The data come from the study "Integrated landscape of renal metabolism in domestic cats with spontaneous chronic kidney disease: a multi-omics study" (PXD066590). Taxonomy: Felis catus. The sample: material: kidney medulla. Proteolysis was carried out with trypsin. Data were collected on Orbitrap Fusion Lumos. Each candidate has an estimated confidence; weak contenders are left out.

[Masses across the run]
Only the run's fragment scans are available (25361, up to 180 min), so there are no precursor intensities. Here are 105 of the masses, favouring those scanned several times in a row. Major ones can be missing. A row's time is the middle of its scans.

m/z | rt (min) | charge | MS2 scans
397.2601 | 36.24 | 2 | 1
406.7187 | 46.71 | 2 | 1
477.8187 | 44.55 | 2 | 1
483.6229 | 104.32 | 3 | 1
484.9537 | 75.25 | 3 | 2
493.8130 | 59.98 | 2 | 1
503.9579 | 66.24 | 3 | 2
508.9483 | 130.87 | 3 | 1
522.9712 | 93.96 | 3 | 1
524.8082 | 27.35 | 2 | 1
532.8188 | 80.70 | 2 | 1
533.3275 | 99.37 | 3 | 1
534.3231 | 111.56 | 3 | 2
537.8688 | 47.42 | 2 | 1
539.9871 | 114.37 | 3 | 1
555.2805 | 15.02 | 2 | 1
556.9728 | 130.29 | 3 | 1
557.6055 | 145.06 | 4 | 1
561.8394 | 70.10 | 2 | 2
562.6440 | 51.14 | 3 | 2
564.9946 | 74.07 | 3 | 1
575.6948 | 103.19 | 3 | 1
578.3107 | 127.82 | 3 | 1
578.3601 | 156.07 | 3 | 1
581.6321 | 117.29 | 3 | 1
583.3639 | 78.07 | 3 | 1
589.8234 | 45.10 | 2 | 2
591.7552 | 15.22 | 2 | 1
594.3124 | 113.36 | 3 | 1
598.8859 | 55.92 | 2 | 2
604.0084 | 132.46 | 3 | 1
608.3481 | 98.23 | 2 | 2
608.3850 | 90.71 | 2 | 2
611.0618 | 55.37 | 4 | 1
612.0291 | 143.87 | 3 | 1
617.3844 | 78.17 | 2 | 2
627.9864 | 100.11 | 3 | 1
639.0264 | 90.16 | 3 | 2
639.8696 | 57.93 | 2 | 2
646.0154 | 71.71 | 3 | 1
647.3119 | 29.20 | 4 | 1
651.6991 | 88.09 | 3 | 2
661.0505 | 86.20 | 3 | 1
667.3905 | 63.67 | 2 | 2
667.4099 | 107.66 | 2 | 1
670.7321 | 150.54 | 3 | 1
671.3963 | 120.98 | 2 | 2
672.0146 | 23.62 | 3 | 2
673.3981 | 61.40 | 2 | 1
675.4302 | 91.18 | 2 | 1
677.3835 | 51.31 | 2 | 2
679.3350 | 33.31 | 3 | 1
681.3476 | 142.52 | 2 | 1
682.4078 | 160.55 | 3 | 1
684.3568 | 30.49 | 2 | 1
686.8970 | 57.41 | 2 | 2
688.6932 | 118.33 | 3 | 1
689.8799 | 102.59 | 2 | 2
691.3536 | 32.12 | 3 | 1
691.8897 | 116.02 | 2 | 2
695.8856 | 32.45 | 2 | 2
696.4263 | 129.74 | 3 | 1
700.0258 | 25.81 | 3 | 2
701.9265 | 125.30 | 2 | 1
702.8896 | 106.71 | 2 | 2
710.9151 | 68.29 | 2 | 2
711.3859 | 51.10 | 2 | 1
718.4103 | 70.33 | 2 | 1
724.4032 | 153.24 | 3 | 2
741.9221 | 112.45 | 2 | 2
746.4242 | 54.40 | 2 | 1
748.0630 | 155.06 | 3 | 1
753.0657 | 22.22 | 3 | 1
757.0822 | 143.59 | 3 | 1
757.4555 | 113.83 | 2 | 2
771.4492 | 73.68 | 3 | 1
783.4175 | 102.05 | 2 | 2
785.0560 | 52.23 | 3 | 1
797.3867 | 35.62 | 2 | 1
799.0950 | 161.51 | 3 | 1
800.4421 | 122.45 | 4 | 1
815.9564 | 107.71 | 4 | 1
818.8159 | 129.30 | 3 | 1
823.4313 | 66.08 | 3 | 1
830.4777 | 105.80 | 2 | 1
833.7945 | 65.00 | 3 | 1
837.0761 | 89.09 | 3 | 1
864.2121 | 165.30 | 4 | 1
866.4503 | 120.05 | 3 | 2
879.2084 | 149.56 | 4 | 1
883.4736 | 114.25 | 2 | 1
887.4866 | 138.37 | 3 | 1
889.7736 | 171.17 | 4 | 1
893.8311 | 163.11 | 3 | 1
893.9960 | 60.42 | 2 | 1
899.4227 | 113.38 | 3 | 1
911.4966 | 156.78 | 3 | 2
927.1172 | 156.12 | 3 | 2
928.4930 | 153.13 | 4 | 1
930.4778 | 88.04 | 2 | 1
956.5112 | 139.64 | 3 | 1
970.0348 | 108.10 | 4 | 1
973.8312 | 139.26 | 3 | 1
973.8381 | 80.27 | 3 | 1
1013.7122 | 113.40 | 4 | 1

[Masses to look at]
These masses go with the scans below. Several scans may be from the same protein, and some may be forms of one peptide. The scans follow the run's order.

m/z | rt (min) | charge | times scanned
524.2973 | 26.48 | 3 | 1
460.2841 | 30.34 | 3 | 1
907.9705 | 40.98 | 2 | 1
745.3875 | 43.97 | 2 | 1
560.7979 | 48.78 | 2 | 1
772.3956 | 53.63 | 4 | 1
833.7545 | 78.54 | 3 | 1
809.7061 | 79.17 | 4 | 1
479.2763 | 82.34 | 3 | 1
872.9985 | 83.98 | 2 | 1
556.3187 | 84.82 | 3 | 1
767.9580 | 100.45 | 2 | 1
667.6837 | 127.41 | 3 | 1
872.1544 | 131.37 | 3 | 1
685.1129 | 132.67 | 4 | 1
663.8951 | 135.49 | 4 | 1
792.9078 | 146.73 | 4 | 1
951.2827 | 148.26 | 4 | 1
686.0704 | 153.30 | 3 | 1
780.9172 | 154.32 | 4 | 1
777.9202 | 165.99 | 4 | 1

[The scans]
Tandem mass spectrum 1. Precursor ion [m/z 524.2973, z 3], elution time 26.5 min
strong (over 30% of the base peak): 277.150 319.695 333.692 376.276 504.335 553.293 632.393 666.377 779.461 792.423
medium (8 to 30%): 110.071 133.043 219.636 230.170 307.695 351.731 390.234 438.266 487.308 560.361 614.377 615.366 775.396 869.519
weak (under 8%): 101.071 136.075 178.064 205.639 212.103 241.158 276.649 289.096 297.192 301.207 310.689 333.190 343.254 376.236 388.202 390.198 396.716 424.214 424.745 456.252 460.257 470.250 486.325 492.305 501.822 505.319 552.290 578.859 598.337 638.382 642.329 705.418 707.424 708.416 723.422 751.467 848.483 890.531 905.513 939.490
Annotated peaks: y1 +K[+229.1629] (376.276), y2 +Q (504.335), y3 +Q (632.393), y4 +C[+57.0215] (792.423), y4^2 (396.716), y5 +L (905.513), b1 +[+229.1629]-A (301.207), b2 +H (438.266), b2^2 (219.636), b3 +D (553.293), b3^2 (277.150), b4 +L (666.377), b4^2 (333.692), b5 +L (779.461), b5^2 (390.234), b6 +C[+57.0215] (939.490), b6^2 (470.250), y2-H2O (486.325), y2-NH3 (487.308), y3-NH3 (615.366), y4-NH3 (775.396), y4-NH3^2 (388.202), a4 (638.382), a5 (751.467), C[+57.0215]Q internal (289.096), imm(Q) (101.071), imm(H) (110.071), imm(C(cam)) (133.043), cleaved tag (230.170)
Matches:
1) [+229.1629]-AHDLLC[+57.0215]QQK[+229.1629], firm, 99%

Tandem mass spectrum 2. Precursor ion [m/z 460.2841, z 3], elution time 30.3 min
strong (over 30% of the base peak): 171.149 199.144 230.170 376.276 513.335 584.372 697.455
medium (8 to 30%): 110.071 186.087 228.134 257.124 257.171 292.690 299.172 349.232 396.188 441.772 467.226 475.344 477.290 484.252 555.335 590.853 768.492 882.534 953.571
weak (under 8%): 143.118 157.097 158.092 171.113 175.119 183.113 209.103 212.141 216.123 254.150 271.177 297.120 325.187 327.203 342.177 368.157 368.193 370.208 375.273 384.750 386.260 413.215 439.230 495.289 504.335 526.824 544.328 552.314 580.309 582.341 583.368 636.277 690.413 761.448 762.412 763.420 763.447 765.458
Annotated peaks: y1 +K[+229.1629] (376.276), y2 +H (513.335), y2^2 (257.171), y3 +A (584.372), y3^2 (292.690), y4 +L (697.455), y4^2 (349.232), y5 +A (768.492), y5^2 (384.750), y6 +N (882.534), y6^2 (441.772), y7 +A (953.571), y7^2 (477.290), y8^2 +V (526.824), y9^2 +G (555.335), y10^2 +A (590.853), b2 +VV (199.144), b4 +AG (327.203), y10-NH3^2 (582.341), a2 (171.149), VA-CO internal (143.118), GV internal (157.097), AN-CO internal (158.092), VA internal (171.113), AN internal (186.087), AH internal (209.103), VAG internal (228.134), ANA internal (257.124), NAL internal (299.172), GVAN internal (342.177), ANAL internal (370.208), imm(H) (110.071), cleaved tag (230.170)
Matches:
1) VVAGVANALAHK[+229.1629], firm, 99%

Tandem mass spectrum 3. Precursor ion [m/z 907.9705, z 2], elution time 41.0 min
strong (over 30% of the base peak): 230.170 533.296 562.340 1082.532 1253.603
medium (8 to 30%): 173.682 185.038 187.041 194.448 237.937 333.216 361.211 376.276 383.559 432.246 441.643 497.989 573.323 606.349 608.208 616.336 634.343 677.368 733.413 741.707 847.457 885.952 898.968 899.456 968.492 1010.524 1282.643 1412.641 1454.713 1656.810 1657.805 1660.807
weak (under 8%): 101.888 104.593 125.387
Annotated peaks: y1 +K[+229.1629] (376.276), y3 +GE (562.340), y4 +D (677.368), y6 +YQ (968.492), y7 +N (1082.532), y9 +TV (1282.643), b1 +[+229.1629]-M (361.211), b2 +A (432.246), b3 +T (533.296), b4 +T (634.343), b5 +V (733.413), b6 +N (847.457), b7 +Y (1010.524), b9 +QD (1253.603), b4-H2O (616.336), a1 (333.216), a4 (606.349), precursor-H2O^2 (898.968), precursor-NH3^2 (899.456), cleaved tag (230.170)
Matches:
1) [+229.1629]-MATTVNYQDGEK[+229.1629], firm, 99%

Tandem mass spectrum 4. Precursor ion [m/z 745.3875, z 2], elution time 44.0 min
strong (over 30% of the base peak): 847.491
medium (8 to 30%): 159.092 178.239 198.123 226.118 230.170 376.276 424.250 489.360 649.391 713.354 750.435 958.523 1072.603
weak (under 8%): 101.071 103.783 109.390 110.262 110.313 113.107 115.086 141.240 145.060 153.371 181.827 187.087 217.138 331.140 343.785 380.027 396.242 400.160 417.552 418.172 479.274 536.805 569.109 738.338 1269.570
Annotated peaks: y1 +K[+229.1629] (376.276), y2 +I (489.360), y3 +C[+57.0215] (649.391), y4 +T (750.435), y5 +P (847.491), y5^2 (424.250), y7 +PQ (1072.603), y7^2 (536.805), b2 +SG (145.060), b3 +W (331.140), b4 +S (418.172), y6-NH3 (958.523), y6-H2O^2 (479.274), b4-H2O (400.160), PQ-CO internal (198.123), PQ internal (226.118), imm(Q) (101.071), imm(W) (159.092), cleaved tag (230.170)
Matches:
1) SGWSPQPTC[+57.0215]IK[+229.1629], firm, 99%

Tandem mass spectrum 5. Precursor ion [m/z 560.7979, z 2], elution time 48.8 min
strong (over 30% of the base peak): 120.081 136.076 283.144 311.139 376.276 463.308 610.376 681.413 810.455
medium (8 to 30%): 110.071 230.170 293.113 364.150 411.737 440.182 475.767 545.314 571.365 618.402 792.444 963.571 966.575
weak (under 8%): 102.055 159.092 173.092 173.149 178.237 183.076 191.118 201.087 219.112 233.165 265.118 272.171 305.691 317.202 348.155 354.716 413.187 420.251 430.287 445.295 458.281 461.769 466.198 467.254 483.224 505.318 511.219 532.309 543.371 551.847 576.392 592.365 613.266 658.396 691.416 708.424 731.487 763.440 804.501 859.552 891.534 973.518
Annotated peaks: y1 +K[+229.1629] (376.276), y2 +S (463.308), y3 +F (610.376), y4 +A (681.413), y5 +E (810.455), y6 +Y (973.518), b2 +FY (311.139), b3 +E (440.182), b4 +A (511.219), y2-H2O (445.295), y3-H2O (592.365), y5-H2O (792.444), a2 (283.144), a4 (483.224), EA-CO internal (173.092), EA-H2O internal (183.076), AF-CO internal (191.118), EA internal (201.087), AF internal (219.112), YE-CO internal (265.118), YE internal (293.113), EAF internal (348.155), YEA internal (364.150), imm(E) (102.055), imm(F) (120.081), imm(Y) (136.076), cleaved tag (230.170)
Matches:
1) FYEAFSK[+229.1629], firm, 99%

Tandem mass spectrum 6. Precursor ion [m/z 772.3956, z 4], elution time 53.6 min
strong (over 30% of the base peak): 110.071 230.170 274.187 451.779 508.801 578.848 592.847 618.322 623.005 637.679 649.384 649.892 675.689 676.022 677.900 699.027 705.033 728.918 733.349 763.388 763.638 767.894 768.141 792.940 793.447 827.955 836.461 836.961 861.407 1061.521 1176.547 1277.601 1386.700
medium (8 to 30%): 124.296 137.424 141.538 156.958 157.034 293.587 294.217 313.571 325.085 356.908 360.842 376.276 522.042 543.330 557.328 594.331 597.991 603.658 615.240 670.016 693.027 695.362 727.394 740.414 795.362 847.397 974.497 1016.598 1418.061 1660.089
Annotated peaks: y2 +VR (274.187), y6 (618.322), y7 +N[+0.9840] (733.349), y8 +Q (861.407), y9 +L (974.497), y10 +S (1061.521), y11 +D (1176.547), y12 +T (1277.601), b1^2 +[+229.1629]-K[+229.1629] (294.217), b3^2 +WE (451.779), b4 +N (1016.598), b4^2 (508.801), b5^2 +P (557.328), b6^2 +A (592.847), b7^2 +L (649.384), b8^2 +G (677.900), b10^2 +TE (792.940), b11^2 +S (836.461), b12^3 +H (603.658), b14^3 +TD (675.689), b11-NH3^2 (827.955), precursor-NH3^4 (767.894), imm(H) (110.071), cleaved tag (230.170), b7^2 M+1 (649.892), b14^3 M+1 (676.022), precursor-NH3^4 M+1 (768.141), b10^2 M+1 (793.447), b11^2 M+1 (836.961)
Matches:
1) [+229.1629]-K[+229.1629]WENPALGTESHTDSLQN[+0.9840]GSAEVR via the M+1 peak, good, 90%

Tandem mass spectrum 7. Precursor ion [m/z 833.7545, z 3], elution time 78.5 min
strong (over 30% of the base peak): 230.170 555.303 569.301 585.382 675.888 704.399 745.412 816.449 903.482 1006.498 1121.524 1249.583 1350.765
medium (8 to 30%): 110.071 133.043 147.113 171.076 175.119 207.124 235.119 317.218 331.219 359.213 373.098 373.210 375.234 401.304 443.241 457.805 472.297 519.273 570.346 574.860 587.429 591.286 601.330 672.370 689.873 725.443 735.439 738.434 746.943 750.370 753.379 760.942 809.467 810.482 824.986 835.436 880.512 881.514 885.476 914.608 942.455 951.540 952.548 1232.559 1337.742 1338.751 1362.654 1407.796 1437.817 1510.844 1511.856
Annotated peaks: y1 +R (175.119), y3 +SI (375.234), y5 +PE (601.330), y6 +A (672.370), y7 +Y (835.436), y9 +GN (1006.498), y10 +N[+0.9840] (1121.524), y11 +Q (1249.583), y13^2 +HI (750.370), b1 +[+229.1629]-E (359.213), b2 +I (472.297), b3 +I (585.382), b4 +C[+57.0215] (745.412), b5 +A (816.449), b6 +S (903.482), b8^2 +PH (569.301), b10^2 +IQ (689.873), y11-NH3 (1232.559), b6-H2O (885.476), a1 (331.219), PH-CO internal (207.124), PH internal (235.119), PHIQN[+0.9840] internal (591.286), imm(H) (110.071), imm(C(cam)) (133.043), cleaved tag (230.170)
Matches:
1) [+229.1629]-EIIC[+57.0215]ASPHIQN[+0.9840]GNYAPESIR, firm, 99%

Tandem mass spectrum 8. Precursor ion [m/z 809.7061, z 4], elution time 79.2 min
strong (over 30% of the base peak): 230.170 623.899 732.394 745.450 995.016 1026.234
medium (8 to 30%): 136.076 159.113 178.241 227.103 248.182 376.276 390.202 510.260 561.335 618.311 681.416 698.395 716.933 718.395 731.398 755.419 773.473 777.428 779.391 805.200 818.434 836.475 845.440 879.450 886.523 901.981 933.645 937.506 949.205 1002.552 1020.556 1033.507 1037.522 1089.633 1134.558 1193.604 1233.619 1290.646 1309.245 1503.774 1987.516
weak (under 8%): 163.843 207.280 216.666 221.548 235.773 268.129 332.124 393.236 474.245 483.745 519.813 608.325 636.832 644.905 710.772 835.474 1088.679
Annotated peaks: y1 +K[+229.1629] (376.276), y4 +SLK[+229.1629] (933.645), y8^2 (623.899), y9^2 +N[+0.9840] (681.416), y10^2 +A (716.933), y11^2 +I (773.473), y13^2 +PE (886.523), y17^3 (835.474), y18^2 +I (1309.245), y20^3 +VE (949.205), b1 +[+229.1629]-C[+57.0215] (390.202), b3 +VE (618.311), b4 +I (731.398), b5 +S (818.434), b8^2 +C[+57.0215]QK[+229.1629] (732.394), b10^2 +PE (845.440), b11^2 +I (901.981), b12^2 +A (937.506), b13^2 +N[+0.9840] (995.016), precursor-NH3^4 (805.200), cleaved tag (230.170)
Matches:
1) [+229.1629]-C[+57.0215]VEISC[+57.0215]QK[+229.1629]PEIAN[+0.9840]GNAASLK[+229.1629]K[+229.1629] via the M+1 peak, good, 90%

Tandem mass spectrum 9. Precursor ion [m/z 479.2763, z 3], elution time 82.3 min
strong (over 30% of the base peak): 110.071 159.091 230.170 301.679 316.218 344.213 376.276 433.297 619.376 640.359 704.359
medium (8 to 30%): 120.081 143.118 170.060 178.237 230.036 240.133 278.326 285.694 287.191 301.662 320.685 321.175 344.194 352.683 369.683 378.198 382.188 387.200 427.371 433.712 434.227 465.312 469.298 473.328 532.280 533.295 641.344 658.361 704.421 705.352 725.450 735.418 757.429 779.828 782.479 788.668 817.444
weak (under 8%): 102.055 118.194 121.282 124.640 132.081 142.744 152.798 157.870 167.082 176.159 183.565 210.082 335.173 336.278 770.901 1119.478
Annotated peaks: y1 +K[+229.1629] (376.276), y2 +G (433.297), y3 +W (619.376), b1 +[+229.1629]-G (287.191), b2 +M[+15.9949] (434.227), b3 +V (533.295), b5 +NG (704.359), b6 +L (817.444), y3-NH3^2 (301.679), b3-CH4SO (469.298), b5-CH4SO (640.359), imm(W) (159.091), cleaved tag (230.170)
Matches:
1) [+229.1629]-GM[+15.9949]VNGLWGK[+229.1629], firm, 99%

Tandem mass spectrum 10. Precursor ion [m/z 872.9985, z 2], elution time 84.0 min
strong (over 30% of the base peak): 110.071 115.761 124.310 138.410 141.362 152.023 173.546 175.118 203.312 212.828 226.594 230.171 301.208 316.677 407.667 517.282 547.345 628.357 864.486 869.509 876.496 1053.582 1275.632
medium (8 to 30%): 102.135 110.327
Annotated peaks: y1 +R (175.118), y7 (876.496), b1 +[+229.1629]-A (301.208), b5 (628.357), b7 +LQ (869.509), b9 +PS (1053.582), precursor-NH3^2 (864.486), cleaved tag (230.171)
Matches:
1) [+229.1629]-AAQGALQPSLYQIR, good, 90%

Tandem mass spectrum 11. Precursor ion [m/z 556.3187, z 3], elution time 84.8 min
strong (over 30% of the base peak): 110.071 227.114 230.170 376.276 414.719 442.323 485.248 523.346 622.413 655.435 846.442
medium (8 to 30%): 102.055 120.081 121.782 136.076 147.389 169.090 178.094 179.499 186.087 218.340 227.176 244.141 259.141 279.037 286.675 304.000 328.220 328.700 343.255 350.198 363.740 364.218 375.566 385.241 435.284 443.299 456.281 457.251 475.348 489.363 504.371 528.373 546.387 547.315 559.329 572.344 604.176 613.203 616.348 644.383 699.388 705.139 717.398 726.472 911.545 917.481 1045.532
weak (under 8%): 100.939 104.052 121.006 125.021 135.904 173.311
Annotated peaks: y1 +K[+229.1629] (376.276), y2 +F (523.346), y3 +V (622.413), b3 +[+229.1629]-SLE (559.329), b4 +G (616.348), b5 +T (717.398), b6 +E (846.442), b7 +A (917.481), b8 +Q (1045.532), b5-H2O (699.388), imm(E) (102.055), imm(F) (120.081), cleaved tag (230.170)
Matches:
1) [+229.1629]-SLEGTEAQVFK[+229.1629], firm, 98%

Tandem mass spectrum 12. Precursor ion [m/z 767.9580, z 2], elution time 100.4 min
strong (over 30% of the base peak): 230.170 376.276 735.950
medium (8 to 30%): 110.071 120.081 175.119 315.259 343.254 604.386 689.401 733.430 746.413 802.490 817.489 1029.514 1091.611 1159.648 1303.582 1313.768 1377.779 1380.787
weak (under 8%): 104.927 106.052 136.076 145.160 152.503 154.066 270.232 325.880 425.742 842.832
Annotated peaks: y1 +K[+229.1629] (376.276), y3 +LD (604.386), y4 +E (733.430), y8 (1091.611), b1 +[+229.1629]-L (343.254), b5 (689.401), b6 +L (802.490), b9 +ELD (1159.648), a1 (315.259), cleaved tag (230.170)
Matches:
1) [+229.1629]-LTSSALELDK[+229.1629], firm, 99%

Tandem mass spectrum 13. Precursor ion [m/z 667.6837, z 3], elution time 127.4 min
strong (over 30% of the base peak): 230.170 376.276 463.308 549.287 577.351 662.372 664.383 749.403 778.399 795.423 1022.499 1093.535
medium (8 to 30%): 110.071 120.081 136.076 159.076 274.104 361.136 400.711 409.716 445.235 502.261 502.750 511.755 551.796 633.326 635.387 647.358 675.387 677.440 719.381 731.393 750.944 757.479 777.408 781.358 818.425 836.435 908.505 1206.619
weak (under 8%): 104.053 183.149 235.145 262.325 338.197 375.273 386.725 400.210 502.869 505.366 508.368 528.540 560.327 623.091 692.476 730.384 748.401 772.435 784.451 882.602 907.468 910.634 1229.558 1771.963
Annotated peaks: y1 +K[+229.1629] (376.276), y2 +S (463.308), y3 +N (577.351), y4 +S (664.383), y5 +M (795.423), y6 +I (908.505), b3 +[+229.1629]-FGD (549.287), b4 +L (662.372), b5 +S (749.403), b6 +S (836.435), b7 +A (907.468), b8 +D (1022.499), b9 +A (1093.535), b10 +I (1206.619), y3-NH3 (560.327), y4-NH3 (647.358), y5-H2O (777.408), y5-NH3 (778.399), b5-H2O (731.393), b6-H2O (818.425), SA internal (159.076), SAD internal (274.104), SSAD internal (361.136), imm(M) (104.053), imm(F) (120.081), cleaved tag (230.170)
Matches:
1) [+229.1629]-FGDLSSADAIMSNSK[+229.1629], firm, 99%

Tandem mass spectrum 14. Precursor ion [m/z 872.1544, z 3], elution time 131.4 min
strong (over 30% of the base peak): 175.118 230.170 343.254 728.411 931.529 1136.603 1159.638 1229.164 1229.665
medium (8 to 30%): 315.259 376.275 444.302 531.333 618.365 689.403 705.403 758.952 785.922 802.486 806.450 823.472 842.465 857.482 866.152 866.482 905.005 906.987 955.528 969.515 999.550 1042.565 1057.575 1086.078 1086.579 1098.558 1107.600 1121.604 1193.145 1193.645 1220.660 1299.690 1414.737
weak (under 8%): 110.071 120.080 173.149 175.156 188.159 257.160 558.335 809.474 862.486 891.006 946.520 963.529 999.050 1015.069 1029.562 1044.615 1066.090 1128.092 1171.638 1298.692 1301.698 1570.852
Compared with scan 12, the neutral mass is about 1079.54 Da heavier. The peaks in common include scan 12's b1, b5, b6 and b9.
Annotated peaks: y1 +R (175.118), y5 (558.335), y6 +F (705.403), y7 +T (806.450), y8 +Y (969.515), y9 +E (1098.558), y10^2 +K[+229.1629] (728.411), y11 +D (1570.852), y11^2 (785.922), y12^2 +L (842.465), y13^2 +E (906.987), y14^2 +L (963.529), y15^2 +A (999.050), y16^2 +S (1042.565), y17^2 +S (1086.078), y18^2 +T (1136.603), b1 +[+229.1629]-L (343.254), b2 +T (444.302), b3 +S (531.333), b4 +S (618.365), b5 +A (689.403), b6 +L (802.486), b7 +E (931.529), b8 +L (1044.615), b9 +D (1159.638), b10^2 +K[+229.1629] (758.952), b11^2 +E (823.472), b12^2 +Y (905.005), b13^2 +T (955.528), b15^2 +FG (1057.575), b16^2 +Q (1121.604), b18^2 +VV (1220.660), y2-NH3 (257.160), y18-NH3^2 (1128.092), b13-H2O^2 (946.520), a1 (315.259), precursor-H2O^3 (866.152), precursor-NH3^3 (866.482), imm(F) (120.080), cleaved tag (230.170), y15^2 M+1 (999.550), y17^2 M+1 (1086.579)
Matches:
1) [+229.1629]-LTSSALELDK[+229.1629]EYTFGQVVR, firm, 99%

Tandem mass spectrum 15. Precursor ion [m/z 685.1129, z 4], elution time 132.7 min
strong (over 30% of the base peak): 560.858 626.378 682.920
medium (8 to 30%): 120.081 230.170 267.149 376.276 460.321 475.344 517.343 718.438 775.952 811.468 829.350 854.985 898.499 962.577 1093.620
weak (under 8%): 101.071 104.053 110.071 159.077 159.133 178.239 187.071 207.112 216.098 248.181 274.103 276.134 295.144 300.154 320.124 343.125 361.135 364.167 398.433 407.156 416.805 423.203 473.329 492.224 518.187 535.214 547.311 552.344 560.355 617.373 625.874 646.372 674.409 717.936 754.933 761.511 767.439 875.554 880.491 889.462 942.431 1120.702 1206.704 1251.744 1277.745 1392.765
Annotated peaks: y1 +K[+229.1629] (376.276), y2 +V (475.344), y3^2 +K[+229.1629] (416.805), y4^2 +S (460.321), y5^2 +N (517.343), y6 +S (1120.702), y6^2 (560.858), y7 +M (1251.744), y7^2 (626.378), y8^2 +I (682.920), y9^2 +A (718.438), y10^2 +D (775.952), y11^2 +A (811.468), y12^2 +S (854.985), y13^2 +S (898.499), b2 +FF (295.144), b3 +Q (423.203), b7 (829.350), b8 +L (942.431), y6-NH3^2 (552.344), y7-H2O^2 (617.373), y8-NH3^2 (674.409), y10-NH3^2 (767.439), b4-H2O (492.224), a2 (267.149), SA internal (159.077), AD internal (187.071), QS internal (216.098), SAD internal (274.103), FQ internal (276.134), DAI internal (300.154), FGD internal (320.124), SSAD internal (361.135), SFGD internal (407.156), SNSK[+229.1629] internal (646.372), imm(Q) (101.071), imm(M) (104.053), imm(F) (120.081), cleaved tag (230.170)
Matches:
1) FFQSFGDLSSADAIMSNSK[+229.1629]VK[+229.1629], firm, 99%

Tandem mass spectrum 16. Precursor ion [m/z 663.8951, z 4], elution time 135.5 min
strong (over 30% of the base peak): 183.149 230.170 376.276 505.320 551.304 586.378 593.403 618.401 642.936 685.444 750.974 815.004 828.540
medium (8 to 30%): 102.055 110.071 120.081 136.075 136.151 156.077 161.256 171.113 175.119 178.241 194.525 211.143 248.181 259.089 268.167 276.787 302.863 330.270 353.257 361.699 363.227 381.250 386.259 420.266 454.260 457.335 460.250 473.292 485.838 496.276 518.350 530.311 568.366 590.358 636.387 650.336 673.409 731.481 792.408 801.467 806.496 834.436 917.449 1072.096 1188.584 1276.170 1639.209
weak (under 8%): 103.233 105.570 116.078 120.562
Annotated peaks: y1 +K[+229.1629] (376.276), y2 +E (505.320), y3 +L (618.401), y4 +I (731.481), y5 +P (828.540), y6^2 +K[+229.1629] (593.403), y7^2 +V (642.936), y9^2 +SE (750.974), y10^2 +Q (815.004), b2 +IG (171.113), b3 +P (268.167), b4 +I (381.250), y10-NH3^2 (806.496), a4 (353.257), EVK[+229.1629]-H2O internal (568.366), EVK[+229.1629] internal (586.378), SEVK[+229.1629] internal (673.409), imm(E) (102.055), cleaved tag (230.170)
Matches:
1) IGPILDNSTLQSEVK[+229.1629]PILEK[+229.1629], firm, 99%

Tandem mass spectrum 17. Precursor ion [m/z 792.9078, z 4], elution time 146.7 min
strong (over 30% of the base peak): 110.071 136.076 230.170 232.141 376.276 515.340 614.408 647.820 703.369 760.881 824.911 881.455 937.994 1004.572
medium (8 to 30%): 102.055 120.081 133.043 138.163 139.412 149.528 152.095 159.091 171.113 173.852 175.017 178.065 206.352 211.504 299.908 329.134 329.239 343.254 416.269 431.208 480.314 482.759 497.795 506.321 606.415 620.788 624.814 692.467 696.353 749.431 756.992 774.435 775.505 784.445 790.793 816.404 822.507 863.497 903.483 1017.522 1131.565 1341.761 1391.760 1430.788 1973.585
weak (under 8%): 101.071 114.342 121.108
Annotated peaks: y2 +GR (232.141), y10^2 (703.369), y11^2 +D (760.881), y12^2 +Q (824.911), y13^2 +I (881.455), y14^2 +I (937.994), b1 +[+229.1629]-V (329.239), b2 +S (416.269), b3 +V (515.340), b4 +V (614.408), b5 +C[+57.0215] (774.435), b7 +QD (1017.522), b8 +N (1131.565), y12-NH3^2 (816.404), imm(Q) (101.071), imm(E) (102.055), imm(C(cam)) (133.043), imm(Y) (136.076), cleaved tag (230.170)
Matches:
1) [+229.1629]-VSVVC[+57.0215]QDNYIIQDAEEIVC[+57.0215]K[+229.1629]DGR, firm, 99%

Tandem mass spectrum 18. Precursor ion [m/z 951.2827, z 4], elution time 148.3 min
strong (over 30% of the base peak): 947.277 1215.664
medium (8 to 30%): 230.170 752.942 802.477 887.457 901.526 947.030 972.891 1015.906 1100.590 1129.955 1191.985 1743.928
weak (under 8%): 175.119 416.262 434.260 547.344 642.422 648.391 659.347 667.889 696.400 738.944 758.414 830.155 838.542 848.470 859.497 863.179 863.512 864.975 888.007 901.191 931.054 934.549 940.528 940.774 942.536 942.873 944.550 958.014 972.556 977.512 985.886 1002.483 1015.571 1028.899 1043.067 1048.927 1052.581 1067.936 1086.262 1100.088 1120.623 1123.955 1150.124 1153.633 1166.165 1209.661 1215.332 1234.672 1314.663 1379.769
Annotated peaks: y1 +R (175.119), y4 +ALG (416.262), y7 +GGE (659.347), y8 +V (758.414), y9 +E (887.457), y10 +D (1002.483), y13 +VNV (1314.663), y15^2 +GK[+229.1629] (864.975), y16^2 +W (958.014), y18^2 +GL (1043.067), y19^2 +N (1100.088), y22^2 +GLV (1234.672), y23^3 +K[+229.1629] (942.536), b2 +[+229.1629]-GF (434.260), b3 +L (547.344), b4 +T (648.391), b6 +AE (848.470), b7 +E (977.512), b8^2 +K[+229.1629] (667.889), b9^2 +G (696.400), b10^2 +L (752.942), b11^2 +V (802.477), b12^2 +N (859.497), b13^2 +G (888.007), b14^2 +L (944.550), b17^3 +WGK[+229.1629] (830.155), b18^3 +V (863.179), b19^3 +N (901.191), b21^3 +VD (972.556), b22^3 +E (1015.571), precursor-NH3^4 (947.030), cleaved tag (230.170), b18^3 M+1 (863.512), y23^3 M+1 (942.873), precursor-NH3^4 M+1 (947.277), y19^2 M+1 (1100.590)
Matches:
1) [+229.1629]-GFLTAEEK[+229.1629]GLVNGLWGK[+229.1629]VNVDEVGGEALGR, firm, 99%

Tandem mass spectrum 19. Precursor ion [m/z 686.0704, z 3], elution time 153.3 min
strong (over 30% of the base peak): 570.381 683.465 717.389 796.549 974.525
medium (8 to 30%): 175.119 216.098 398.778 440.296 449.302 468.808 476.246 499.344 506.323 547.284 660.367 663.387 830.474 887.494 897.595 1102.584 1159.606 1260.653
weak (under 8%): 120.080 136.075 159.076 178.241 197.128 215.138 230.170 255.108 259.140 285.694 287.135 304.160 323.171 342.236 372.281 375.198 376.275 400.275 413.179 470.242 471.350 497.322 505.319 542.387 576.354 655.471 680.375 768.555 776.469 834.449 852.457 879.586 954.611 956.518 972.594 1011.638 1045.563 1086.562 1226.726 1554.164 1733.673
Annotated peaks: y1 +R (175.119), y2 +E (304.160), y3 +A (375.198), y4 +T (476.246), y5 +A (547.284), y6 +L (660.367), y7 +G (717.389), y8 +L (830.474), y9 +G (887.494), y10 +S (974.525), y11 +A (1045.563), y12 +G (1102.584), y13 +G (1159.606), y14 +T (1260.653), b2 +[+229.1629]-GL (400.275), b3 +V (499.344), b4 +A (570.381), b5 +L (683.465), b6 +I (796.549), b7 +T (897.595), b8 +G (954.611), b9 +G (1011.638), b12 +ASG (1226.726), y2-NH3 (287.135), y10-H2O (956.518), b7-H2O (879.586), a2 (372.281), a3 (471.350), a4 (542.387), a5 (655.471), a6 (768.555), TG internal (159.076), IT-H2O internal (197.128), IT internal (215.138), TGG internal (216.098), cleaved tag (230.170)
Matches:
1) [+229.1629]-GLVALITGGASGLGLATAER, firm, 99%

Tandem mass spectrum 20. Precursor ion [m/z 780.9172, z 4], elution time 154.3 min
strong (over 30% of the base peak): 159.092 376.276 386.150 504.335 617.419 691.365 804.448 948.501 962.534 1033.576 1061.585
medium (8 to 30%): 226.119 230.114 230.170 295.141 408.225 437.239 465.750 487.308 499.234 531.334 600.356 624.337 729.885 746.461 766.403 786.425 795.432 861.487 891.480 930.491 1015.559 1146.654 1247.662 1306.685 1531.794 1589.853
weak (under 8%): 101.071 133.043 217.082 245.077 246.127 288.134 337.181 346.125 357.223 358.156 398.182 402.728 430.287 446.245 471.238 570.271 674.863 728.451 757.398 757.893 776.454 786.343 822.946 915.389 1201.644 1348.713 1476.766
Annotated peaks: y1 +K[+229.1629] (376.276), y2 +Q (504.335), y3 +L (617.419), y4 +E (746.461), y5 +D (861.487), y6 +T (962.534), y7 +A (1033.576), y8 +I (1146.654), y9 +C[+57.0215] (1306.685), y11 +PQ (1531.794), y11^2 (766.403), y12^2 +L (822.946), b2 +[+229.1629]-SI (430.287), b3 +T (531.334), b4 +C[+57.0215] (691.365), b5 +I (804.448), b6 +S (891.480), b7 +G (948.501), b8 +L (1061.585), b9 +W (1247.662), b10 +T (1348.713), b11 +Q (1476.766), b12 +L (1589.853), y2-NH3 (487.308), y4-H2O (728.451), y7-H2O (1015.559), y11-H2O^2 (757.398), y11-NH3^2 (757.893), b7-H2O (930.491), a5 (776.454), TD internal (217.082), PQ internal (226.119), TQ internal (230.114), DE internal (245.077), WT internal (288.134), TDE internal (346.125), PQC[+57.0215] internal (386.150), LPQC[+57.0215] internal (499.234), PQC[+57.0215]IA internal (570.271), imm(Q) (101.071), imm(C(cam)) (133.043), imm(W) (159.092), cleaved tag (230.170)
Matches:
1) [+229.1629]-SITC[+57.0215]ISGLWTQLPQC[+57.0215]IATDELQK[+229.1629], firm, 99%

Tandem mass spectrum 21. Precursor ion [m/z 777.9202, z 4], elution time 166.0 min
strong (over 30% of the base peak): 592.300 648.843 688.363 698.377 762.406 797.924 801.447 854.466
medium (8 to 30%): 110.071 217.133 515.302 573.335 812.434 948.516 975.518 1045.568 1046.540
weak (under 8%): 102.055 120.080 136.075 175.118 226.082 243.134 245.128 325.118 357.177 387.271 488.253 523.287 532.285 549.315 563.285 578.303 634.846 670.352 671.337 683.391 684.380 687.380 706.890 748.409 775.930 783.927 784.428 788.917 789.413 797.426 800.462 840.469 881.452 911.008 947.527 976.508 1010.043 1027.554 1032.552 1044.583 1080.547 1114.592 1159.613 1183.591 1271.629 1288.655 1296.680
Annotated peaks: y1 +R (175.118), y3 +VI (387.271), y5 +GE (573.335), y6 +N[+0.9840] (688.363), y7 +I (801.447), y8 +F (948.516), y9 +P (1045.568), y9^2 (523.287), y10 +N (1159.613), y11 +E (1288.655), b3 +[+229.1629]-LGD (515.302), b5 +PA (683.391), b6 +E (812.434), b8 +YA (1046.540), b9 +H (1183.591), b9^2 (592.300), b10 +L (1296.680), b10^2 (648.843), b11^2 +V (698.377), b12^2 +Q (762.406), b13^2 +A (797.924), b14^2 +I (854.466), b15^2 +I (911.008), b17^2 +EN (1032.552), y6-H2O (670.352), y6-NH3 (671.337), y9-H2O (1027.554), y11-NH3 (1271.629), b13-H2O^2 (788.917), b13-NH3^2 (789.413), PF-CO internal (217.133), IE internal (243.134), PF internal (245.128), IEN internal (357.177), imm(E) (102.055), imm(H) (110.071), imm(F) (120.080), imm(Y) (136.075)
Matches:
1) [+229.1629]-LGDPAEYAHLVQAIIENPFIN[+0.9840]GEVIR, firm, 98%

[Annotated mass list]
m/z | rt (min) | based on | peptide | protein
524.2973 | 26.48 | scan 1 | [+229.1629]-AHDLLC[+57.0215]QQK[+229.1629] | NT5C3A
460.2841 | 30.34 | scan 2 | VVAGVANALAHK[+229.1629] | HBB (or a close relative)
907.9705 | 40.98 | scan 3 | [+229.1629]-MATTVNYQDGEK[+229.1629] | CFH
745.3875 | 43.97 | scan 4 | SGWSPQPTC[+57.0215]IK[+229.1629] | CFH
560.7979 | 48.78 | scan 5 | FYEAFSK[+229.1629] | HSP90AB1
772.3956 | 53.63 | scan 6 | [+229.1629]-K[+229.1629]WENPALGTESHTDSLQN[+0.9840]GSAEVR via the M+1 peak | LIMA1
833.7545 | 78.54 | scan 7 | [+229.1629]-EIIC[+57.0215]ASPHIQN[+0.9840]GNYAPESIR | CFH
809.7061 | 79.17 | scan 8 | [+229.1629]-C[+57.0215]VEISC[+57.0215]QK[+229.1629]PEIAN[+0.9840]GNAASLK[+229.1629]K[+229.1629] via the M+1 peak | CFH
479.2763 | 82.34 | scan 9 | [+229.1629]-GM[+15.9949]VNGLWGK[+229.1629] | a variant or close relative of HBB
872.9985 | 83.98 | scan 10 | [+229.1629]-AAQGALQPSLYQIR | FLII
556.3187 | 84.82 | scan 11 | [+229.1629]-SLEGTEAQVFK[+229.1629] | FLII
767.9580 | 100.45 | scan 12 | [+229.1629]-LTSSALELDK[+229.1629] | CFH
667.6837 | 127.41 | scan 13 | [+229.1629]-FGDLSSADAIMSNSK[+229.1629] | a variant or close relative of HBB
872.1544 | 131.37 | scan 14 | [+229.1629]-LTSSALELDK[+229.1629]EYTFGQVVR | CFH
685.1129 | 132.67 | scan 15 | FFQSFGDLSSADAIMSNSK[+229.1629]VK[+229.1629] | a variant or close relative of HBB
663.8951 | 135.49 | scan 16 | IGPILDNSTLQSEVK[+229.1629]PILEK[+229.1629] | PPP2R1A
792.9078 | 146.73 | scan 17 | [+229.1629]-VSVVC[+57.0215]QDNYIIQDAEEIVC[+57.0215]K[+229.1629]DGR | CFH
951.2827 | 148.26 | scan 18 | [+229.1629]-GFLTAEEK[+229.1629]GLVNGLWGK[+229.1629]VNVDEVGGEALGR | HBB (or a close relative)
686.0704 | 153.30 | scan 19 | [+229.1629]-GLVALITGGASGLGLATAER | HSD17B10
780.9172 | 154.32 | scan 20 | [+229.1629]-SITC[+57.0215]ISGLWTQLPQC[+57.0215]IATDELQK[+229.1629] | CFH
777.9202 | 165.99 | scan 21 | [+229.1629]-LGDPAEYAHLVQAIIENPFIN[+0.9840]GEVIR | HSD17B10

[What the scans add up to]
- Scans 2, 9, 13, 15 and 18: 5 peptides of Hemoglobin subunit beta-A/B (HBB, P07412) or of its close relatives.
- Scans 3, 4, 7, 8, 12, 14, 17 and 20: 8 peptides of Sushi domain-containing protein (CFH, A0ABI7ZF47). These scans cover residues 157-175, 205-225, 264-283, 497-507, 730-752 and 822-856 of its 1181 residues.
- Scans 10 and 11: 2 peptides of FLII actin remodeling protein (FLII, A0ABI8AFV7). These scans cover residues 797-807 and 1026-1039 of its 1276 residues.
- Scans 19 and 21: 2 peptides of Ketoreductase domain-containing protein (HSD17B10, A0ABI7W894). These scans cover residues 10-29 and 227-252 of its 261 residues.